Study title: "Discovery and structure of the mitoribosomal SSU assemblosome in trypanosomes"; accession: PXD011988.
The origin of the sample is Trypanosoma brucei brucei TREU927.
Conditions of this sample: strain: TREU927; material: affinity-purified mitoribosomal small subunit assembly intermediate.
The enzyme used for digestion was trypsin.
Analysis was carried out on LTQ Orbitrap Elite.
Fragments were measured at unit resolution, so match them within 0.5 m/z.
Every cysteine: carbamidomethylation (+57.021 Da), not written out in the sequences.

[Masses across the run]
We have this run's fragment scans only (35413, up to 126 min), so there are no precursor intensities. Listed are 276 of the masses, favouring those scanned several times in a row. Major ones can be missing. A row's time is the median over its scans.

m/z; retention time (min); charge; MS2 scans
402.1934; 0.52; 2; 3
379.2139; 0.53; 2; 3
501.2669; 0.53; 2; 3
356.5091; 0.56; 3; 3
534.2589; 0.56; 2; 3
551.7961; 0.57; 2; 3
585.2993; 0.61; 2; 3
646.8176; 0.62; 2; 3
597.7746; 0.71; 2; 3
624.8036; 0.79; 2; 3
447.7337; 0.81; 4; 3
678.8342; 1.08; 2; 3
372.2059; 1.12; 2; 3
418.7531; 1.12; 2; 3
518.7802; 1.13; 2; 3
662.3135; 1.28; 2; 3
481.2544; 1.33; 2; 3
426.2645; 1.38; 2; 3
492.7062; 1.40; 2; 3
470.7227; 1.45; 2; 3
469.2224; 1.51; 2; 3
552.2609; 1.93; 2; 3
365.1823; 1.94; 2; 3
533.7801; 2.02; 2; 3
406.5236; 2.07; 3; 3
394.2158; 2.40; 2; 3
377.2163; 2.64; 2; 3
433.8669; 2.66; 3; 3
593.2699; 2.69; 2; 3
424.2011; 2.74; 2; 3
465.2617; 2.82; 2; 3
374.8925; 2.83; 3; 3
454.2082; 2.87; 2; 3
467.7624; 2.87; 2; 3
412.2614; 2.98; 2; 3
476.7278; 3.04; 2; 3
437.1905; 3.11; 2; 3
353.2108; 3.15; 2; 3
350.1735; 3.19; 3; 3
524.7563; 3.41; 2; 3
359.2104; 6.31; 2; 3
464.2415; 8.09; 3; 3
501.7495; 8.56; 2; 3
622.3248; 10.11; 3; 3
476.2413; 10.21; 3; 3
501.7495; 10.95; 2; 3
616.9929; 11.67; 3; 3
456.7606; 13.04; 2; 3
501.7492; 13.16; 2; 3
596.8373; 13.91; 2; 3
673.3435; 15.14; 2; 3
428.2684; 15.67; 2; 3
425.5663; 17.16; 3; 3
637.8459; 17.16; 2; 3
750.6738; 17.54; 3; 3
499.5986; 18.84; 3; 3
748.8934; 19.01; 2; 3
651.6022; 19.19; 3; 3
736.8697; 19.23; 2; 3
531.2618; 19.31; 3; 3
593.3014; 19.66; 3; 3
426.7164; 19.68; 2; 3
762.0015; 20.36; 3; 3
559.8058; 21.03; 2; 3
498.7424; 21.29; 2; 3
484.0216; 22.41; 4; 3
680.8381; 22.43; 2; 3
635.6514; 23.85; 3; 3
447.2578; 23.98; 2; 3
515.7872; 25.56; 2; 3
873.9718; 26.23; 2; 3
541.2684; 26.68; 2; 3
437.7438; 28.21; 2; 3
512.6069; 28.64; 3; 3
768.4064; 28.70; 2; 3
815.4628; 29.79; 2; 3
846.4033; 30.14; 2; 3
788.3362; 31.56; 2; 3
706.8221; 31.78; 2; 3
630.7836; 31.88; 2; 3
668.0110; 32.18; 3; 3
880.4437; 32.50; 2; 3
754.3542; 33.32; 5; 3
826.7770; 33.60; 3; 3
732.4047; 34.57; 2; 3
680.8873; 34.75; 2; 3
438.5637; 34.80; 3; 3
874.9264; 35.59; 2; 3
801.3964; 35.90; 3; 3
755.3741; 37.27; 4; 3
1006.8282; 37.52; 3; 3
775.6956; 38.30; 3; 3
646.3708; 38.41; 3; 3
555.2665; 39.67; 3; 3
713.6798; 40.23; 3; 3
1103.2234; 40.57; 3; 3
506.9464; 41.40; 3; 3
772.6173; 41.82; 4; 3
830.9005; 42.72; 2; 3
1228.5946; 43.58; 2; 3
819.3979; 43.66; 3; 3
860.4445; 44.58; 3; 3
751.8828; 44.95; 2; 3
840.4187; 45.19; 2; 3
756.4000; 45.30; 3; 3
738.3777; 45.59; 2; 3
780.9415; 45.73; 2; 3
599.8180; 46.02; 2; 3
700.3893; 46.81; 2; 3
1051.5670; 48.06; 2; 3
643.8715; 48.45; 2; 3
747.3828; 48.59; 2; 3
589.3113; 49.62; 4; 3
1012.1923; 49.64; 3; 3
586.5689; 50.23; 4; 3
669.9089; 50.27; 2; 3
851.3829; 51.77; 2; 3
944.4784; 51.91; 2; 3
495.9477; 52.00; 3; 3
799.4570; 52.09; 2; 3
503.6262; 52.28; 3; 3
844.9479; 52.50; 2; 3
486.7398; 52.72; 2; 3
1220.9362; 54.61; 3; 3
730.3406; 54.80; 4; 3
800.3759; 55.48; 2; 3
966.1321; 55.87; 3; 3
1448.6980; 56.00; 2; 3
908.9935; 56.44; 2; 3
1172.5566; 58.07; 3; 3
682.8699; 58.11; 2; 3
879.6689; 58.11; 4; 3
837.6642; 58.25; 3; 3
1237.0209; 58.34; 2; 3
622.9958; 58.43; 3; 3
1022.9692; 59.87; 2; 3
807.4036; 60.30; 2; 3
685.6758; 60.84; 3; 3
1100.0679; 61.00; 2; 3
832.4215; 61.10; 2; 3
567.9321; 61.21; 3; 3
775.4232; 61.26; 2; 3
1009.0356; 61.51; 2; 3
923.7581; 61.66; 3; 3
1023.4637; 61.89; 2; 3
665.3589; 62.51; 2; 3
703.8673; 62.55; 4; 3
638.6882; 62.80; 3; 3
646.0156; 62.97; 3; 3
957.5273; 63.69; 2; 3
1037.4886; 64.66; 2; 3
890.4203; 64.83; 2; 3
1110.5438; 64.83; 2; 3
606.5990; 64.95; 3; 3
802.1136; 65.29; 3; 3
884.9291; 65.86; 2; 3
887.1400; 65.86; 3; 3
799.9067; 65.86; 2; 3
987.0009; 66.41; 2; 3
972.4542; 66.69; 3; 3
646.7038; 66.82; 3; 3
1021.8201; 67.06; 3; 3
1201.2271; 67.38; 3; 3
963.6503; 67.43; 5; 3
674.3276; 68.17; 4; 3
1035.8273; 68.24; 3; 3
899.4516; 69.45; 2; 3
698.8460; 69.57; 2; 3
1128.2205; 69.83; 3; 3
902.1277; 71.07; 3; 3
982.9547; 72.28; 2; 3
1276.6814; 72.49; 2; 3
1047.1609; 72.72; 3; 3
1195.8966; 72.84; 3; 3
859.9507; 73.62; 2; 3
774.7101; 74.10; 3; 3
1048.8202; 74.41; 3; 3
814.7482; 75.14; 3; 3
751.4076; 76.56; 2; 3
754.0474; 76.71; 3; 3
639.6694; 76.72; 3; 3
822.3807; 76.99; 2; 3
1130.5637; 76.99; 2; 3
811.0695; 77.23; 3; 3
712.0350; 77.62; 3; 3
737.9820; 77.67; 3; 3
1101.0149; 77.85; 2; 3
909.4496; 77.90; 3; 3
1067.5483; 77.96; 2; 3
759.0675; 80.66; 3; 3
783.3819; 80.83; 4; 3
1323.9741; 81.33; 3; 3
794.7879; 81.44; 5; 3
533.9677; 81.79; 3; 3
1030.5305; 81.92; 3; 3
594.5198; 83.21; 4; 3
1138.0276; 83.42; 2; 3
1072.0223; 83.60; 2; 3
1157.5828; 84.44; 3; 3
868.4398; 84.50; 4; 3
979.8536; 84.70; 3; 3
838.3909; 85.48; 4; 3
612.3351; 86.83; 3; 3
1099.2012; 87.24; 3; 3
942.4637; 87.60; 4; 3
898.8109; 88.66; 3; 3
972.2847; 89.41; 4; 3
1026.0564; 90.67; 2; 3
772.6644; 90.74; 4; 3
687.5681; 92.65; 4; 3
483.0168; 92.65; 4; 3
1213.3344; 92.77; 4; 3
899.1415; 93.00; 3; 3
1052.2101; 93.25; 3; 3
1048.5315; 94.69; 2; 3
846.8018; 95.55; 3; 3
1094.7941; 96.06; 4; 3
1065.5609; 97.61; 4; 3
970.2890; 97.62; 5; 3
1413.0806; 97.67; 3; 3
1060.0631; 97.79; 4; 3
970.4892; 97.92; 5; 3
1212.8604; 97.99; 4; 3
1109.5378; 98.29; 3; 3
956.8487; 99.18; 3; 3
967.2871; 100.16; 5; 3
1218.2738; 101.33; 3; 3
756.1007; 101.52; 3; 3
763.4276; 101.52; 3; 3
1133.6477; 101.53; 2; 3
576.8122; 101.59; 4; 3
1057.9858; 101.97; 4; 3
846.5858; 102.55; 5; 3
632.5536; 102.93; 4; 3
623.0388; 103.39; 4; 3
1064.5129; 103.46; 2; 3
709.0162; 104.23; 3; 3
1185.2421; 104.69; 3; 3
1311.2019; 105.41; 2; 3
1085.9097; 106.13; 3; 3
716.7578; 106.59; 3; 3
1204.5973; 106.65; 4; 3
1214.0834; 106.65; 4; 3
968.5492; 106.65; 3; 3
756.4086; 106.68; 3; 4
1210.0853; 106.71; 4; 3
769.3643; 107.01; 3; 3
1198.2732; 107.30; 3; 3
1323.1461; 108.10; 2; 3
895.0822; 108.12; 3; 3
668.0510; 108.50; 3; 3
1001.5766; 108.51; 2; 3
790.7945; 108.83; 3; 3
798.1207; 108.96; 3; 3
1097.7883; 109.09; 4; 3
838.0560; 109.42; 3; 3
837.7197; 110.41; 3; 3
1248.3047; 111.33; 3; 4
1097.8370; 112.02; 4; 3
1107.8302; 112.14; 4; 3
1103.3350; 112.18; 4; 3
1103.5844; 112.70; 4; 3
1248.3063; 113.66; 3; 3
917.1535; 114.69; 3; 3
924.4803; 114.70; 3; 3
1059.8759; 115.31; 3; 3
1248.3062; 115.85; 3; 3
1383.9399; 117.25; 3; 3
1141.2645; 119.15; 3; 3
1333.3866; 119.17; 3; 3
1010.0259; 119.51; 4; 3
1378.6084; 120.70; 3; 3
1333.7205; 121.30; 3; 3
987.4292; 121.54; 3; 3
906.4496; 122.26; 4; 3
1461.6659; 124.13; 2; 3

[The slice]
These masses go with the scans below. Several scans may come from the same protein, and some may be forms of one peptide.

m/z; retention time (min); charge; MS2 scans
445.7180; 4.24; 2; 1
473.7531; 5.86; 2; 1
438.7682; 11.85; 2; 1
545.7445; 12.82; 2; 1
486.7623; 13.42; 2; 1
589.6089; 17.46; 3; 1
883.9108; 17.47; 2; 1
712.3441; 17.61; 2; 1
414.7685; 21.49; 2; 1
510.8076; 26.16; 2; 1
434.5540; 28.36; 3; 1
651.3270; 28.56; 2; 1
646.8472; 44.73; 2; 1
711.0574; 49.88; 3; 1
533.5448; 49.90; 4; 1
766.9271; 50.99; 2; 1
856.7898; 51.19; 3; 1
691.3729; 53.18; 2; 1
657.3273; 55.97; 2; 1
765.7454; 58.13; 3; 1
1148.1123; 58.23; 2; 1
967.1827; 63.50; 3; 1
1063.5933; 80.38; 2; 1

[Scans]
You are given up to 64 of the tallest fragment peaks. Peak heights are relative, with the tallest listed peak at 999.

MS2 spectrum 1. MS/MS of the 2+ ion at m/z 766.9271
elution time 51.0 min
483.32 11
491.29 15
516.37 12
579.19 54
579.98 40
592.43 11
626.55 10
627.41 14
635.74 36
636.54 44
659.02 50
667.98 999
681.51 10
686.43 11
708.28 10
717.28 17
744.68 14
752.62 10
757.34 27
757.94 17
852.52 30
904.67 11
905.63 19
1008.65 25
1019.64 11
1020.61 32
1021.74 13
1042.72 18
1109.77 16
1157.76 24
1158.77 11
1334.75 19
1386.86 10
Putative peptide: VVPGATGVFLTCALK
How sure: 0.99
Lower-ranked matches: -
Source protein: SET domain-containing protein (Tb10.70.6910, Q38CC2)
What each peak is: 491.29 y_4; 852.52 y_7; 1008.65 y_9; 667.98 y_13^2; 659.02 y_13-18^2

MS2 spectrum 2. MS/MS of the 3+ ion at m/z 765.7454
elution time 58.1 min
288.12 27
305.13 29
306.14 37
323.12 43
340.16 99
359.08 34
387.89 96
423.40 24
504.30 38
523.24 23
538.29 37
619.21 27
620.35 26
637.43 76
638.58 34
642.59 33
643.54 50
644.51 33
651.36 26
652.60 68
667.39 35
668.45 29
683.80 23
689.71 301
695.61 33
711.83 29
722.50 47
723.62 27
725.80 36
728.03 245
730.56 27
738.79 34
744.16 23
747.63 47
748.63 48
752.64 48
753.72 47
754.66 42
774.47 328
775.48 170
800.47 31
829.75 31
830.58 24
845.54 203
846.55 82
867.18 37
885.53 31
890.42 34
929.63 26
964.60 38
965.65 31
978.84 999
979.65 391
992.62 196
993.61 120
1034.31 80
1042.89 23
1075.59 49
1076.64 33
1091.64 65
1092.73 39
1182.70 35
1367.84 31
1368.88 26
Putative peptide: NPQPTVYKFEVFAPNFVVAK
How sure: 0.99
Lower-ranked matches: -
Source protein: 60S ribosomal protein L18a (Tb10.70.3510, Q382C4)
What each peak is: 774.47 y_7; 387.89 y_7^2; 845.54 y_8; 992.62 y_9; 1091.64 y_10; 1367.84 y_12; 748.63 y_13^2; 978.84 y_17^2; 728.03 y_19^3; 340.16 b_3; 538.29 b_5; 637.43 b_6; 800.47 b_7; 1075.59 b_9; 867.18 b_15^2; 1034.31 y_18-17^2; 323.12 b_3-17; 638.58 b_6 M+1; 775.48 y_7 M+1; 846.55 y_8 M+1; 993.61 y_9 M+1; 1076.64 b_9 M+1; 1092.73 y_10 M+1; 1368.88 y_12 M+1

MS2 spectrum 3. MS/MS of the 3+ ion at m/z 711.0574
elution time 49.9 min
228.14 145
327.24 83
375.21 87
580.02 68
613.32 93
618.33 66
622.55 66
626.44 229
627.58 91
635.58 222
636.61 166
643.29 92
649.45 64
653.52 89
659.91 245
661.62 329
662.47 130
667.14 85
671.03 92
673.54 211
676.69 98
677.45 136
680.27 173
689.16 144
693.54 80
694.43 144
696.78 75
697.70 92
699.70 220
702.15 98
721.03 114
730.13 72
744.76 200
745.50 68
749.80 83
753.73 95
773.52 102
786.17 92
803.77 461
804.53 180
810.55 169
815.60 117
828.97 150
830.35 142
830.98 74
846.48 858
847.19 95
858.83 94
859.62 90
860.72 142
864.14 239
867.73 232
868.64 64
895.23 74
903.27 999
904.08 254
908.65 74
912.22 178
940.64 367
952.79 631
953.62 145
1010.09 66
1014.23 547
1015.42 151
Putative peptide: LNVAQFHPHNLSFPLLQR
How sure: 0.99
Lower-ranked matches: -
Source protein: 60S ribosomal protein L18a (Tb10.70.3510, Q382C4)
What each peak is: 626.44 y_5; 773.52 y_6; 860.72 y_7; 613.32 y_10^2; 661.62 y_11^2; 730.13 y_12^2; 803.77 y_13^2; 867.73 y_14^2; 903.27 y_15^2; 952.79 y_16^2; 635.58 y_16^3; 228.14 b_2; 327.24 b_3; 810.55 b_7; 580.02 b_10^2; 680.27 b_12^2; 753.73 b_13^2; 671.03 b_12-18^2; 673.54 b_6 or y_17^3; 858.83 b_15^2 or y_14-18^2; 627.58 y_5 M+1

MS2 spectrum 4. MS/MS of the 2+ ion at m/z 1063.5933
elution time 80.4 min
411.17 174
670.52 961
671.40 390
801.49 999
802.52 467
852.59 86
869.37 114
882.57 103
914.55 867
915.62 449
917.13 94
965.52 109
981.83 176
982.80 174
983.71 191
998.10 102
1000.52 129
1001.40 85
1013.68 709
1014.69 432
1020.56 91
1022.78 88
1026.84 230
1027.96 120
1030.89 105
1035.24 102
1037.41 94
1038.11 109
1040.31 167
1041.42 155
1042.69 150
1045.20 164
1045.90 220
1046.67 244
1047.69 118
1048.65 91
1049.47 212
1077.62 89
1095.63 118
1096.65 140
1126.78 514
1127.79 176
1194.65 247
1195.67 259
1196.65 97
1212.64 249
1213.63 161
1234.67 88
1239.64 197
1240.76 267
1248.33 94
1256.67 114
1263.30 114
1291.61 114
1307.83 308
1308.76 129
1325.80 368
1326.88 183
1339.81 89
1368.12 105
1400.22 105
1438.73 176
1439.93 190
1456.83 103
Putative peptide: LTVDDNTQLLVLMPVVDLK
How sure: 0.90
Lower-ranked matches: -
Source protein: SET domain-containing protein (Tb10.70.6910, Q38CC2)
What each peak is: 670.52 y_6; 801.49 y_7; 914.55 y_8; 1013.68 y_9; 1126.78 y_10; 1000.52 b_9; 1212.64 b_11; 1325.80 b_12; 1456.83 b_13; 869.37 b_8-18; 1095.63 b_10-18; 1096.65 b_10-17; 1194.65 b_11-18; 1195.67 b_11-17; 1307.83 b_12-18; 1438.73 b_13-18; 671.40 y_6 M+1; 802.52 y_7 M+1; 915.62 y_8 M+1; 1001.40 b_9 M+1; 1014.69 y_9 M+1; 1127.79 y_10 M+1; 1196.65 b_11-17 M+1; 1213.63 b_11 M+1; 1326.88 b_12 M+1

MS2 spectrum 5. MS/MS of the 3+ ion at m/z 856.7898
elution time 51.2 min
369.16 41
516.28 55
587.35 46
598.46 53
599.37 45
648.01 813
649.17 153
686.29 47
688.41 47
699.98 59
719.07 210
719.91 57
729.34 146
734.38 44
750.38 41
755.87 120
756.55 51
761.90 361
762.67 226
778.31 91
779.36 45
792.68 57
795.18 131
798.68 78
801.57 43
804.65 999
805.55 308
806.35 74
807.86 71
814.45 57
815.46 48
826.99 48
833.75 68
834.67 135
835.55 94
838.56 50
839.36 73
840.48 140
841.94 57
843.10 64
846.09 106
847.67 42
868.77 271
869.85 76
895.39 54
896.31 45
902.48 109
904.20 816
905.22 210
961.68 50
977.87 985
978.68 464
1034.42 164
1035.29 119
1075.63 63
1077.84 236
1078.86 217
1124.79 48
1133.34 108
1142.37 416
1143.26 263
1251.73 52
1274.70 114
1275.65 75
Putative peptide: WVESLFAKPTDVHRPFPLLCR
How sure: 0.99
Lower-ranked matches: -
Source protein: SET domain-containing protein (Tb10.70.6910, Q38CC2)
What each peak is: 902.48 y_7; 648.01 y_10^2; 804.65 y_13^2; 868.77 y_14^2; 904.20 y_15^2; 977.87 y_16^2; 1034.42 y_17^2; 1077.84 y_18^2; 719.07 y_18^3; 1142.37 y_19^2; 761.90 y_19^3; 795.18 y_20^3; 961.68 b_8; 1274.70 b_11; 1133.34 y_19-18^2; 755.87 y_12^2 or b_13^2; 1275.65 b_11 M+1

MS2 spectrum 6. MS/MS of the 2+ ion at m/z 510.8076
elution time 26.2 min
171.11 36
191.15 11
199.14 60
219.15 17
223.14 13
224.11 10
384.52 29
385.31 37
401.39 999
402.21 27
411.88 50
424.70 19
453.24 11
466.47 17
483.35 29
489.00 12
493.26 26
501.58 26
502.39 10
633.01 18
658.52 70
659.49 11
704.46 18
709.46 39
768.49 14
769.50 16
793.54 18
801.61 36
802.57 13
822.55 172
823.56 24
Putative peptide: VVLYNIATK
How sure: 0.90
Lower-ranked matches: -
Source protein: SET domain-containing protein (Tb10.70.6910, Q38CC2)
What each peak is: 709.46 y_6; 822.55 y_7; 411.88 y_7^2; 199.14 b_2; 171.11 a_2; 823.56 y_7 M+1

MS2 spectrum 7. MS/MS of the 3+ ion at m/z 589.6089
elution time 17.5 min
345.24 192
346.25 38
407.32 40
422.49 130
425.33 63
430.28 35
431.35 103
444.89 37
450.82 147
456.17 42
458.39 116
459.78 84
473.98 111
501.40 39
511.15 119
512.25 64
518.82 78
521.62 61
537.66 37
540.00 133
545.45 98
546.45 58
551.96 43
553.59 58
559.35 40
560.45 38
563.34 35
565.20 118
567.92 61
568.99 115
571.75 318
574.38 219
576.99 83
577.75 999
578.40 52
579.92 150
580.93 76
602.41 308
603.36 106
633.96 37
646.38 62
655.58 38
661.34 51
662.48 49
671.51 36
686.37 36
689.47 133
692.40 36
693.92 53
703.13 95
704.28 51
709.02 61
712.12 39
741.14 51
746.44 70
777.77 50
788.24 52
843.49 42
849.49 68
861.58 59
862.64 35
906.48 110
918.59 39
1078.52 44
Putative peptide: YTHVCSTGN(deam)GSGSLGLR
How sure: 0.98
Lower-ranked matches: -
Source protein: SET domain-containing protein (Tb10.70.6910, Q38CC2)
What each peak is: 345.24 y_3; 458.39 y_4; 545.45 y_5; 602.41 y_6; 689.47 y_7; 746.44 y_8; 861.58 y_9; 431.35 y_9^2; 918.59 y_10; 459.78 y_10^2; 633.96 y_13^2; 661.34 b_5; 849.49 b_7; 906.48 b_8; 511.15 b_9^2; 1078.52 b_10; 540.00 b_10^2; 422.49 y_9-18^2; 450.82 y_10-18^2; 574.38 b_11-18^2; 603.36 y_6 M+1; 862.64 y_9 M+1

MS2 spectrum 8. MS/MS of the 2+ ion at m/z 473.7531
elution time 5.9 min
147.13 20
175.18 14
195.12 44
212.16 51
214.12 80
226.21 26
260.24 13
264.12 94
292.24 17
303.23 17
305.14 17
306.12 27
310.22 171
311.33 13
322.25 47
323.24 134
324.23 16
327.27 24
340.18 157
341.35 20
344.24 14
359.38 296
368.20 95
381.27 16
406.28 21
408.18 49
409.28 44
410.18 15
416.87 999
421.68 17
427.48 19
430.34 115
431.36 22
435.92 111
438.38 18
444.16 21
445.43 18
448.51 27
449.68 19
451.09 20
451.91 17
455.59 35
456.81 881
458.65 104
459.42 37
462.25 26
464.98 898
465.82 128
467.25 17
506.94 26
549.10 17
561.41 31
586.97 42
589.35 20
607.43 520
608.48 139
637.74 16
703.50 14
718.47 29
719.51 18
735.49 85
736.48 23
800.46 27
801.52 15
Putative peptide: NPQPTVYK
How sure: 0.99
Lower-ranked matches: -
Source protein: 60S ribosomal protein L18a (Tb10.70.3510, Q382C4)
What each peak is: 147.13 y_1; 310.22 y_2; 607.43 y_5; 735.49 y_6; 368.20 y_6^2; 416.87 y_7^2; 212.16 b_2; 340.18 b_3; 800.46 b_7; 718.47 y_6-17; 359.38 y_6-18^2; 195.12 b_2-17; 322.25 b_3-18; 323.24 b_3-17; 464.98 precursor-18^2; 608.48 y_5 M+1; 719.51 y_6-17 M+1; 736.48 y_6 M+1; 801.52 b_7 M+1

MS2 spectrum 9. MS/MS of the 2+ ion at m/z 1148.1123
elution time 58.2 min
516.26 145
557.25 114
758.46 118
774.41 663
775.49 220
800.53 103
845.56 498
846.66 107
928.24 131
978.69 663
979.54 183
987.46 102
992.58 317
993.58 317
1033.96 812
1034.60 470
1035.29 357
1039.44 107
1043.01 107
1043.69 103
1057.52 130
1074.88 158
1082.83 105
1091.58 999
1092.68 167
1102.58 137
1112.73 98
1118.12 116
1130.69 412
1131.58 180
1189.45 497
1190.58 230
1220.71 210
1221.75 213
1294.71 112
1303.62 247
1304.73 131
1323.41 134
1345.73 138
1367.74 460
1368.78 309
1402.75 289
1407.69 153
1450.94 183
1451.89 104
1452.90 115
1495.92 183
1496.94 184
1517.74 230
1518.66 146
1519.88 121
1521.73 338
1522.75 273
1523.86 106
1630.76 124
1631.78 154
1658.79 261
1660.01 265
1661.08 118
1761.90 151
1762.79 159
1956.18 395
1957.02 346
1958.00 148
The same neutral mass as scan 2, in a different charge state and at about the same time. Shared peaks include that scan's y_7, y_8, y_9, y_10, y_12 and y_17^2.
Putative peptide: NPQPTVYKFEVFAPNFVVAK
How sure: 0.99
Lower-ranked matches: -
Source protein: 60S ribosomal protein L18a (Tb10.70.3510, Q382C4)
What each peak is: 774.41 y_7; 845.56 y_8; 992.58 y_9; 1091.58 y_10; 1220.71 y_11; 1367.74 y_12; 1495.92 y_13; 1658.79 y_14; 1956.18 y_17; 978.69 y_17^2; 1043.01 y_18^2; 1303.62 b_11; 1521.73 b_13; 1057.52 b_9-18; 775.49 y_7 M+1; 846.66 y_8 M+1; 1092.68 y_10 M+1; 1304.73 b_11 M+1; 1368.78 y_12 M+1; 1496.94 y_13 M+1; 1522.75 b_13 M+1; 1957.02 y_17 M+1

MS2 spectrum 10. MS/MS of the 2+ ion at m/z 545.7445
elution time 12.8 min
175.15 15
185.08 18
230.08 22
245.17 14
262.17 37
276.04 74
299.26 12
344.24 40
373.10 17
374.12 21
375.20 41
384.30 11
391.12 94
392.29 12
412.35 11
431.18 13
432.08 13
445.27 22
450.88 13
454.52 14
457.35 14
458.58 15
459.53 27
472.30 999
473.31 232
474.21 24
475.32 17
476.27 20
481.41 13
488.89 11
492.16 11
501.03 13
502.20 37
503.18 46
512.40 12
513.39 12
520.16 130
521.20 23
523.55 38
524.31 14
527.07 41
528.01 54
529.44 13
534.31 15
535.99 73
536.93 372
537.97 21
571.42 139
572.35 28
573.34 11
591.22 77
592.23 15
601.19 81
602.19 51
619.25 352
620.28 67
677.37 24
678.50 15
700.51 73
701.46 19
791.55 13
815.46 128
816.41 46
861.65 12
Putative peptide: CDDEVPISR
How sure: 0.99
Lower-ranked matches: -
Source protein: SET domain-containing protein (Tb10.70.6910, Q38CC2)
What each peak is: 262.17 y_2; 375.20 y_3; 472.30 y_4; 571.42 y_5; 700.51 y_6; 815.46 y_7; 276.04 b_2; 391.12 b_3; 520.16 b_4; 619.25 b_5; 374.12 b_3-17; 502.20 b_4-18; 503.18 b_4-17; 601.19 b_5-18; 591.22 a_5; 536.93 precursor-18^2; 392.29 b_3 M+1; 473.31 y_4 M+1; 521.20 b_4 M+1; 572.35 y_5 M+1; 620.28 b_5 M+1; 701.46 y_6 M+1; 816.41 y_7 M+1

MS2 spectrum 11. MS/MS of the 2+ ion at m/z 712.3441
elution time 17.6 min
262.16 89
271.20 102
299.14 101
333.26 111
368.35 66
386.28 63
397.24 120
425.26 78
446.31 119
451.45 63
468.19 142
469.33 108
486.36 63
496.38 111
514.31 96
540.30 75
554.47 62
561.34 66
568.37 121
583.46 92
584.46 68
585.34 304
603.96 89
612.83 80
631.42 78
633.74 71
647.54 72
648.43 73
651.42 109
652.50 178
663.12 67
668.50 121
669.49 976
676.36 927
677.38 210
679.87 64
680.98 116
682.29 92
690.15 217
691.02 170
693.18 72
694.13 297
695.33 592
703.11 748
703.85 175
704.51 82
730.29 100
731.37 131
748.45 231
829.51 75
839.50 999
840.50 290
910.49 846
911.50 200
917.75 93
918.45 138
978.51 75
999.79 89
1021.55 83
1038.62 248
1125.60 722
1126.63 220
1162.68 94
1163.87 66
Putative peptide: AGAVSQAYN(deam)DLASR
How sure: 0.98
Lower-ranked matches: -
Source protein: 60S ribosomal protein L18a (Tb10.70.3510, Q382C4)
What each peak is: 262.16 y_2; 333.26 y_3; 446.31 y_4; 561.34 y_5; 676.36 y_6; 839.50 y_7; 910.49 y_8; 1038.62 y_9; 1125.60 y_10; 612.83 y_11^2; 648.43 y_12^2; 299.14 b_4; 386.28 b_5; 514.31 b_6; 585.34 b_7; 748.45 b_8; 978.51 b_10; 1162.68 b_12; 1021.55 y_9-17; 554.47 y_10-18^2; 368.35 b_5-18; 496.38 b_6-18; 568.37 b_7-17; 731.37 b_8-17; 271.20 a_4; 486.36 a_6; 703.11 precursor-18^2; 677.38 y_6 M+1; 840.50 y_7 M+1; 911.50 y_8 M+1; 1126.63 y_10 M+1; 1163.87 b_12 M+1

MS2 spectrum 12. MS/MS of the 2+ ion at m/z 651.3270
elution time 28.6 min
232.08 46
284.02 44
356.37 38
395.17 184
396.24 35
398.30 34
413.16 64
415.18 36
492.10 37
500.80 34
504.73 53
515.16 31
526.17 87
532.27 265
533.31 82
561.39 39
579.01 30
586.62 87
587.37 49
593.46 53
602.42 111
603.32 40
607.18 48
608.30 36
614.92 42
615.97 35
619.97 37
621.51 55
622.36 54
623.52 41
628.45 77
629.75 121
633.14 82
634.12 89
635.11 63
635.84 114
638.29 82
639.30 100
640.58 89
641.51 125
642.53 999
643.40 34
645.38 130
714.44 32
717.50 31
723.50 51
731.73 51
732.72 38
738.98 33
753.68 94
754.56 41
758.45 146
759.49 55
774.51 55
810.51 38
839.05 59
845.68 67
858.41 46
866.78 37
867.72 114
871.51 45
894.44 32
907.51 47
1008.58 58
Putative peptide: EGDELLLHYGR
How sure: 0.99
Lower-ranked matches: -
Source protein: SET domain-containing protein (Tb10.70.6910, Q38CC2)
What each peak is: 232.08 y_2; 395.17 y_3; 532.27 y_4; 645.38 y_5; 758.45 y_6; 871.51 y_7; 907.51 b_8; 515.16 y_4-17; 284.02 b_3-18; 413.16 b_4-18; 526.17 b_5-18; 639.30 b_6-18; 642.53 precursor-18^2; 396.24 y_3 M+1; 533.31 y_4 M+1; 759.49 y_6 M+1

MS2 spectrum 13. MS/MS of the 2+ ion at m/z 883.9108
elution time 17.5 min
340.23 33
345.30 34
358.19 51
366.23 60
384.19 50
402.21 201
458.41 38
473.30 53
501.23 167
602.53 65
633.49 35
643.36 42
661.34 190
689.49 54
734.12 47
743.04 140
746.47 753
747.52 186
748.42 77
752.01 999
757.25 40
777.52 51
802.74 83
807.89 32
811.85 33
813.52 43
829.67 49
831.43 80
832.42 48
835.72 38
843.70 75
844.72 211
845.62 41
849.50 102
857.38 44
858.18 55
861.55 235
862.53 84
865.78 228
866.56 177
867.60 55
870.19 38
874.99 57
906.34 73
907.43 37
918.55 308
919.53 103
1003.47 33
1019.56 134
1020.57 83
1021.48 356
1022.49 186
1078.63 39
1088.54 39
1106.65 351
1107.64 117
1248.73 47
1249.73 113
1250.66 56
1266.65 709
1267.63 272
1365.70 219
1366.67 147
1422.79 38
Same neutral mass as scan 7, at another charge and at about the same time. Recurring here: that scan's b_10, y_3, y_4, y_6, y_7, y_8, y_9 and y_10.
Putative peptide: YTHVCSTGN(deam)GSGSLGLR
How sure: 0.98
Lower-ranked matches: -
Source protein: SET domain-containing protein (Tb10.70.6910, Q38CC2)
What each peak is: 345.30 y_3; 458.41 y_4; 602.53 y_6; 689.49 y_7; 746.47 y_8; 861.55 y_9; 918.55 y_10; 1019.56 y_11; 1106.65 y_12; 1266.65 y_13; 1365.70 y_14; 752.01 y_15^2; 802.74 y_16^2; 402.21 b_3; 501.23 b_4; 661.34 b_5; 849.50 b_7; 906.34 b_8; 1021.48 b_9; 1078.63 b_10; 1422.79 b_14; 1088.54 y_12-18; 1248.73 y_13-18; 743.04 y_15-18^2; 384.19 b_3-18; 643.36 b_5-18; 831.43 b_7-18; 1003.47 b_9-18; 473.30 a_4; 874.99 precursor-18^2; 747.52 y_8 M+1; 862.53 y_9 M+1; 907.43 b_8 M+1; 919.53 y_10 M+1; 1020.57 y_11 M+1; 1022.49 b_9 M+1; 1107.64 y_12 M+1; 1267.63 y_13 M+1; 1366.67 y_14 M+1

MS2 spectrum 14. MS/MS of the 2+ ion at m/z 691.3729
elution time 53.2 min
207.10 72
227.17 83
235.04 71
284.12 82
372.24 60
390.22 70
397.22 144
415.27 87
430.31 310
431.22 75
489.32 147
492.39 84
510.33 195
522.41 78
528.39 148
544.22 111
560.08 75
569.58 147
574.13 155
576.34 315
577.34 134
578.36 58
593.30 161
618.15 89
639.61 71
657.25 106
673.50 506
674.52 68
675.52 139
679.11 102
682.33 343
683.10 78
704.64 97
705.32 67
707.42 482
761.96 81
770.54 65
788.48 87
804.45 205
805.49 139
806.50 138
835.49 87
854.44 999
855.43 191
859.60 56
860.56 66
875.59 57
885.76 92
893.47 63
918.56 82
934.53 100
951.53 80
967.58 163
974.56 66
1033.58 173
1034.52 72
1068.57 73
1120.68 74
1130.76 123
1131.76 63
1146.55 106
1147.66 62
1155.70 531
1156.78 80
Putative peptide: LLSTLFMSVQDK
How sure: 0.99
Lower-ranked matches: -
Source protein: SET domain-containing protein (Tb10.70.6910, Q38CC2)
What each peak is: 390.22 y_3; 489.32 y_4; 576.34 y_5; 707.42 y_6; 854.44 y_7; 967.58 y_8; 1068.57 y_9; 1155.70 y_10; 227.17 b_2; 415.27 b_4; 528.39 b_5; 675.52 b_6; 806.50 b_7; 893.47 b_8; 1120.68 b_10; 372.24 y_3-18; 397.22 b_4-18; 510.33 b_5-18; 788.48 b_7-18; 875.59 b_8-18; 974.56 b_9-18; 682.33 precursor-18^2; 577.34 y_5 M+1; 855.43 y_7 M+1; 1156.78 y_10 M+1

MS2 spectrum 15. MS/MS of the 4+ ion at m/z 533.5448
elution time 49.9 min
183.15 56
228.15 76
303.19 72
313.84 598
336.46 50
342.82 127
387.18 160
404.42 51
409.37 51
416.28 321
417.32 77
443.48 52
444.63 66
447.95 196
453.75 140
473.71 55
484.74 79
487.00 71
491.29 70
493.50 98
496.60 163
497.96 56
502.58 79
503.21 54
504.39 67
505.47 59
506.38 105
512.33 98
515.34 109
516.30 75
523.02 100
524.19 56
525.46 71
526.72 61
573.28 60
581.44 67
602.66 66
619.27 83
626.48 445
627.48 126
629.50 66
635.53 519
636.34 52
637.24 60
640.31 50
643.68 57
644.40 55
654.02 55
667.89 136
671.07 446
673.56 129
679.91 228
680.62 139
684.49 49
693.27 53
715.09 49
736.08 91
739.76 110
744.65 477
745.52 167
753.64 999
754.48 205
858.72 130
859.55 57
Same neutral mass as scan 3, at another charge and at about the same time. Recurring here: scan 3's b_2, b_12^2, b_13^2, y_5 and y_16^3.
Putative peptide: LNVAQFHPHNLSFPLLQR
How sure: 0.99
Lower-ranked matches: -
Source protein: 60S ribosomal protein L18a (Tb10.70.3510, Q382C4)
What each peak is: 303.19 y_2; 416.28 y_3; 626.48 y_5; 313.84 y_5^2; 635.53 y_16^3; 228.15 b_2; 523.02 b_9^2; 679.91 b_12^2; 453.75 b_12^3; 753.64 b_13^2; 512.33 y_4-17; 671.07 b_12-18^2; 744.65 b_13-18^2; 387.18 b_10^3 or y_6^2; 673.56 b_6 or y_17^3; 858.72 b_15^2 or y_14-18^2; 417.32 y_3 M+1; 627.48 y_5 M+1

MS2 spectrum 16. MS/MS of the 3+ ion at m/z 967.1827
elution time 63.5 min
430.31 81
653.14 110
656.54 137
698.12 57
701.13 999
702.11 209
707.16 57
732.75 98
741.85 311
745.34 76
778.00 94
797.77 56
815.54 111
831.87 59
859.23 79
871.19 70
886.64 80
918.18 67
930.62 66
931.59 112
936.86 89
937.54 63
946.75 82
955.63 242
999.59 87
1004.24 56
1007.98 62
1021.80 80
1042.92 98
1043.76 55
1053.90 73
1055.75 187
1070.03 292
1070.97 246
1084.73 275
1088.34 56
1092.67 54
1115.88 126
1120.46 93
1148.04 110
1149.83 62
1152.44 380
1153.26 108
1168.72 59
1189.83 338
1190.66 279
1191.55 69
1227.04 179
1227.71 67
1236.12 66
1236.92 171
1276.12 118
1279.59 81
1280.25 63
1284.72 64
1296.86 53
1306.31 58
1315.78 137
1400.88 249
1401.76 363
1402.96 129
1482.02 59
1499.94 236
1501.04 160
Putative peptide: KFTPVEIAPTVGATSPPYLCNLISAPR
How sure: 0.90
Lower-ranked matches: -
Source protein: SET domain-containing protein (Tb10.70.6910, Q38CC2)
What each peak is: 430.31 y_4; 656.54 y_6; 930.62 y_8; 1400.88 y_12; 701.13 y_12^2; 859.23 y_16^2; 815.54 b_7; 886.64 b_8; 1084.73 b_10; 707.16 b_14^2; 1499.94 b_15; 1279.59 b_24^2; 698.12 b_14-18^2; 955.63 a_9; 1501.04 b_15 M+1

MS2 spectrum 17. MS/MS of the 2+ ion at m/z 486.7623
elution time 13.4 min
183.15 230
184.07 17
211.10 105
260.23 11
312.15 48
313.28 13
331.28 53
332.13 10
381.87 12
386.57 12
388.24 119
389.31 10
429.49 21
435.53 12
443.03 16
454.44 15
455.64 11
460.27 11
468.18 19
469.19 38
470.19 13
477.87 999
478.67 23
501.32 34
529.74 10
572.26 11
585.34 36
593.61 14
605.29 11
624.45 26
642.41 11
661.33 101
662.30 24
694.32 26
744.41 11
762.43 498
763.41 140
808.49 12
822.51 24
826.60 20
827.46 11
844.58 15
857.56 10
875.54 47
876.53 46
Putative peptide: PLTCLGPSK
How sure: 0.99
Lower-ranked matches: -
Source protein: SET domain-containing protein (Tb10.70.6910, Q38CC2)
What each peak is: 388.24 y_4; 501.32 y_5; 661.33 y_6; 762.43 y_7; 875.54 y_8; 211.10 b_2; 312.15 b_3; 585.34 b_5; 826.60 b_8; 624.45 b_6-18; 183.15 a_2; 477.87 precursor-18^2; 389.31 y_4 M+1; 662.30 y_6 M+1; 763.41 y_7 M+1; 827.46 b_8 M+1

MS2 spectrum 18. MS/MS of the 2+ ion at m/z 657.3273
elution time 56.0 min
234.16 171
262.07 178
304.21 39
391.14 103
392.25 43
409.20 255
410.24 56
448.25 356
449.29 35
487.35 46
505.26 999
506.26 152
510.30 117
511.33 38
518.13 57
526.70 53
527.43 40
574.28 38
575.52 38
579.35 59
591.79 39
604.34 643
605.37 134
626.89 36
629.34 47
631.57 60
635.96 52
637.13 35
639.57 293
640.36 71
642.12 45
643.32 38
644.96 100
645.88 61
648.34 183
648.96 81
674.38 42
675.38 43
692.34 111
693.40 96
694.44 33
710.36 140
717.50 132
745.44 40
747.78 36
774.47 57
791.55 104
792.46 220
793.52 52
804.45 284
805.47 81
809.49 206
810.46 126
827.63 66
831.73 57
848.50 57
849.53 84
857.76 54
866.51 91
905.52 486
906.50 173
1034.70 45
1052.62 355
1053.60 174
Putative peptide: NFFTSLVGGSER
How sure: 0.99
Lower-ranked matches: -
Source protein: SET domain-containing protein (Tb10.70.6910, Q38CC2)
What each peak is: 304.21 y_2; 448.25 y_4; 505.26 y_5; 604.34 y_6; 717.50 y_7; 804.45 y_8; 905.52 y_9; 1052.62 y_10; 262.07 b_2; 409.20 b_3; 510.30 b_4; 710.36 b_6; 809.49 b_7; 866.51 b_8; 487.35 y_5-18; 579.35 b_5-18; 692.34 b_6-18; 792.46 b_7-17; 848.50 b_8-18; 849.53 b_8-17; 234.16 a_2; 391.14 y_3 or b_3-18; 648.34 precursor-18^2; 410.24 b_3 M+1; 449.29 y_4 M+1; 506.26 y_5 M+1; 511.33 b_4 M+1; 605.37 y_6 M+1; 793.52 b_7-17 M+1; 805.47 y_8 M+1; 810.46 b_7 M+1; 1053.60 y_10 M+1

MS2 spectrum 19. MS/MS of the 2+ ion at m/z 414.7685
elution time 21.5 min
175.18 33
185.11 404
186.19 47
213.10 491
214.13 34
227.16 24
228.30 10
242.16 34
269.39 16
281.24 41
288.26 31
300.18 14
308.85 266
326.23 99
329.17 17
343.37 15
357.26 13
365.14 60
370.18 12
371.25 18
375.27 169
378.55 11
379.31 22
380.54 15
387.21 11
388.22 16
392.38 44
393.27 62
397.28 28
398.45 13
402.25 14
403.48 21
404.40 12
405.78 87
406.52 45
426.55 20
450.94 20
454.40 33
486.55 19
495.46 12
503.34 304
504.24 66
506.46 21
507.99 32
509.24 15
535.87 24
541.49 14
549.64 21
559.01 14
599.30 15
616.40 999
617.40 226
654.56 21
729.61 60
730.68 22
Putative peptide: VLLQSLR
How sure: 0.99
Lower-ranked matches: -
Source protein: SET domain-containing protein (Tb10.70.6910, Q38CC2)
What each peak is: 175.18 y_1; 288.26 y_2; 375.27 y_3; 503.34 y_4; 616.40 y_5; 308.85 y_5^2; 729.61 y_6; 213.10 b_2; 326.23 b_3; 454.40 b_4; 654.56 b_6; 185.11 a_2; 405.78 precursor-18^2; 504.24 y_4 M+1; 617.40 y_5 M+1; 730.68 y_6 M+1

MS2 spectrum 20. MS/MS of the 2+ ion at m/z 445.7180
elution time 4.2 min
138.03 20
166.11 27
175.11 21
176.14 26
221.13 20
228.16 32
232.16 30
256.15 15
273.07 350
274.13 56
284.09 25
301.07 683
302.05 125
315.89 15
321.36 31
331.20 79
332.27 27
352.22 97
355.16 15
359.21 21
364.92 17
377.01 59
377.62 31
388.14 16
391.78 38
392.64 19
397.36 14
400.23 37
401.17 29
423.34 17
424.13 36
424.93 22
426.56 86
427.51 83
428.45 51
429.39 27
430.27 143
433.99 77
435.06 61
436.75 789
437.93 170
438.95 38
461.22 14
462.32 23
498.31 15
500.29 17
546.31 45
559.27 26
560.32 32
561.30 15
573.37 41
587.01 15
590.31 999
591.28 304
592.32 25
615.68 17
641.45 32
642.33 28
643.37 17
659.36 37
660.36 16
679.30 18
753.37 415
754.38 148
Putative peptide: HYCVVGR
How sure: 0.99
Lower-ranked matches: -
Source protein: 60S ribosomal protein L18a (Tb10.70.3510, Q382C4)
What each peak is: 175.11 y_1; 232.16 y_2; 331.20 y_3; 430.27 y_4; 590.31 y_5; 753.37 y_6; 301.07 b_2; 560.32 b_4; 659.36 b_5; 573.37 y_5-17; 273.07 a_2; 436.75 precursor-18^2; 561.30 b_4 M+1; 591.28 y_5 M+1; 660.36 b_5 M+1; 754.38 y_6 M+1

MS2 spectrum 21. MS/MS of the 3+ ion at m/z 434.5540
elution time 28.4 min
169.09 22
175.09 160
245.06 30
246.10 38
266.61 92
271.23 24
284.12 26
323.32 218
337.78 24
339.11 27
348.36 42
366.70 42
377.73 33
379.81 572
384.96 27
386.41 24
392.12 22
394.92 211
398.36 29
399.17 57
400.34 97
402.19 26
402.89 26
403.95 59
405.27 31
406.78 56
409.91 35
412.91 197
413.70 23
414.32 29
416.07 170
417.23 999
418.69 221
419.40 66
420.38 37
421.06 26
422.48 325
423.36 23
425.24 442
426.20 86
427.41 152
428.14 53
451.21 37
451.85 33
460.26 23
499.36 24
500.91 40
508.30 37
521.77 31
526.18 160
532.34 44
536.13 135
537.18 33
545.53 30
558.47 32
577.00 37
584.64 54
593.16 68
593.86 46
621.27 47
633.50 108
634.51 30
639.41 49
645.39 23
Putative peptide: EGDELLLHYGR
How sure: 0.99
Lower-ranked matches: -
Source protein: SET domain-containing protein (Tb10.70.6910, Q38CC2)
What each peak is: 175.09 y_1; 532.34 y_4; 266.61 y_4^2; 645.39 y_5; 323.32 y_5^2; 379.81 y_6^2; 536.13 b_9^2; 526.18 b_5-18

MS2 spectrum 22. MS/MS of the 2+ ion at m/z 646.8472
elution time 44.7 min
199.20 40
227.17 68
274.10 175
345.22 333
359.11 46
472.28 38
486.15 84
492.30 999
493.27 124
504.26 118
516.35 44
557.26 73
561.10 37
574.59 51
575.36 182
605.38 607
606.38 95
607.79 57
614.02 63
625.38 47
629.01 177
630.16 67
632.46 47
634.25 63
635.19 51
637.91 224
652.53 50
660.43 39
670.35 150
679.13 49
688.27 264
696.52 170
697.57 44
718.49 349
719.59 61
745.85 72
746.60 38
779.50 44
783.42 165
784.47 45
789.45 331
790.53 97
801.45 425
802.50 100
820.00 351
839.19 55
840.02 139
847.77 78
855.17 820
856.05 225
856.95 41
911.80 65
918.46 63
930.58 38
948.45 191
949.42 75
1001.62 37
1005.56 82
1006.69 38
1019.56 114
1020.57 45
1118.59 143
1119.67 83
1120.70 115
Putative peptide: ATDSEALIFAVR
How sure: 0.99
Lower-ranked matches: -
Source protein: SET domain-containing protein (Tb10.70.6910, Q38CC2)
What each peak is: 274.10 y_2; 345.22 y_3; 492.30 y_4; 605.38 y_5; 718.49 y_6; 789.45 y_7; 918.46 y_8; 1005.56 y_9; 1120.70 y_10; 504.26 b_5; 575.36 b_6; 688.27 b_7; 801.45 b_8; 948.45 b_9; 1019.56 b_10; 1118.59 b_11; 486.15 b_5-18; 557.26 b_6-18; 670.35 b_7-18; 783.42 b_8-18; 930.58 b_9-18; 1001.62 b_10-18; 660.43 a_7; 637.91 precursor-18^2; 493.27 y_4 M+1; 606.38 y_5 M+1; 719.59 y_6 M+1; 784.47 b_8-18 M+1; 790.53 y_7 M+1; 802.50 b_8 M+1; 949.42 b_9 M+1; 1006.69 y_9 M+1; 1020.57 b_10 M+1; 1119.67 b_11 M+1

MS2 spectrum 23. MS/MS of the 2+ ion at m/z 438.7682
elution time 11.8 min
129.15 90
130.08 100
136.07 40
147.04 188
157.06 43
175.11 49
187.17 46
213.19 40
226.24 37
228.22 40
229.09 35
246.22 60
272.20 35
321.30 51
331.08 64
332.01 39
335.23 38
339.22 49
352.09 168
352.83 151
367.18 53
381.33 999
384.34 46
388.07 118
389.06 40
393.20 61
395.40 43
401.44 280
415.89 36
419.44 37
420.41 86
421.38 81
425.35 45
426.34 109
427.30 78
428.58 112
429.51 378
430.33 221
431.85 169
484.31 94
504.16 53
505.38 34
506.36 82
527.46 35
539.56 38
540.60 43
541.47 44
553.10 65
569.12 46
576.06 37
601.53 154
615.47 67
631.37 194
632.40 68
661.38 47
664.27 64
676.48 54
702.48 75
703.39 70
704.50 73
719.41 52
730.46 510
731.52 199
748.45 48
Putative peptide: DRVIFVK
How sure: 0.95
Lower-ranked matches: -
Source protein: 60S ribosomal protein L18a (Tb10.70.3510, Q382C4)
What each peak is: 147.04 y_1; 246.22 y_2; 393.20 y_3; 506.36 y_4; 381.33 y_6^2; 272.20 b_2; 484.31 b_4; 631.37 b_5; 730.46 b_6; 129.15 y_1-18; 130.08 y_1-17; 228.22 y_2-18; 702.48 a_6; 429.51 precursor-18^2; 632.40 b_5 M+1; 731.52 b_6 M+1

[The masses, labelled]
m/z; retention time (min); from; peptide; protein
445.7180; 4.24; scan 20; HYCVVGR; 60S ribosomal protein L18a (Q382C4)
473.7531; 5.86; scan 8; NPQPTVYK; 60S ribosomal protein L18a (Q382C4)
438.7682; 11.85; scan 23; DRVIFVK; 60S ribosomal protein L18a (Q382C4)
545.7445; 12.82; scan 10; CDDEVPISR; SET domain-containing protein (Q38CC2)
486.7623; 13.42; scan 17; PLTCLGPSK; SET domain-containing protein (Q38CC2)
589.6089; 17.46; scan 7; YTHVCSTGN(deam)GSGSLGLR; SET domain-containing protein (Q38CC2)
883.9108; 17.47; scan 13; YTHVCSTGN(deam)GSGSLGLR; SET domain-containing protein (Q38CC2)
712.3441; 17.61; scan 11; AGAVSQAYN(deam)DLASR; 60S ribosomal protein L18a (Q382C4)
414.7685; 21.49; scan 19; VLLQSLR; SET domain-containing protein (Q38CC2)
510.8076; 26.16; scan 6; VVLYNIATK; SET domain-containing protein (Q38CC2)
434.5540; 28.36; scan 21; EGDELLLHYGR; SET domain-containing protein (Q38CC2)
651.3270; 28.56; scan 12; EGDELLLHYGR; SET domain-containing protein (Q38CC2)
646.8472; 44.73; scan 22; ATDSEALIFAVR; SET domain-containing protein (Q38CC2)
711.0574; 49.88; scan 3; LNVAQFHPHNLSFPLLQR; 60S ribosomal protein L18a (Q382C4)
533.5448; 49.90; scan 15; LNVAQFHPHNLSFPLLQR; 60S ribosomal protein L18a (Q382C4)
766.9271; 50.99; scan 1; VVPGATGVFLTCALK; SET domain-containing protein (Q38CC2)
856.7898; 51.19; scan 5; WVESLFAKPTDVHRPFPLLCR; SET domain-containing protein (Q38CC2)
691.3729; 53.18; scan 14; LLSTLFMSVQDK; SET domain-containing protein (Q38CC2)
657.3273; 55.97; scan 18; NFFTSLVGGSER; SET domain-containing protein (Q38CC2)
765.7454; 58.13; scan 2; NPQPTVYKFEVFAPNFVVAK; 60S ribosomal protein L18a (Q382C4)
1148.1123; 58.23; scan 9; NPQPTVYKFEVFAPNFVVAK; 60S ribosomal protein L18a (Q382C4)
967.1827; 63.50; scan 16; KFTPVEIAPTVGATSPPYLCNLISAPR; SET domain-containing protein (Q38CC2)
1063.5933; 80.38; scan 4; LTVDDNTQLLVLMPVVDLK; SET domain-containing protein (Q38CC2)

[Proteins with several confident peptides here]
- Scans 1, 4, 5, 6, 7, 10, 12, 13, 14, 16, 17, 18, 19, 21 and 22: 13 peptides of SET domain-containing protein (Tb10.70.6910, Q38CC2). These scans cover residues 2-52, 109-125, 274-303, 310-321, 328-348, 387-395, 398-409, 416-427, 435-443 and 447-453 of its 481 residues.
- Scans 2, 3, 8, 9, 11, 15, 20 and 23: 6 peptides of 60S ribosomal protein L18a (Tb10.70.3510, Q382C4). These scans cover residues 8-14, 21-40, 102-115, 139-156 and 164-170 of its 179 residues.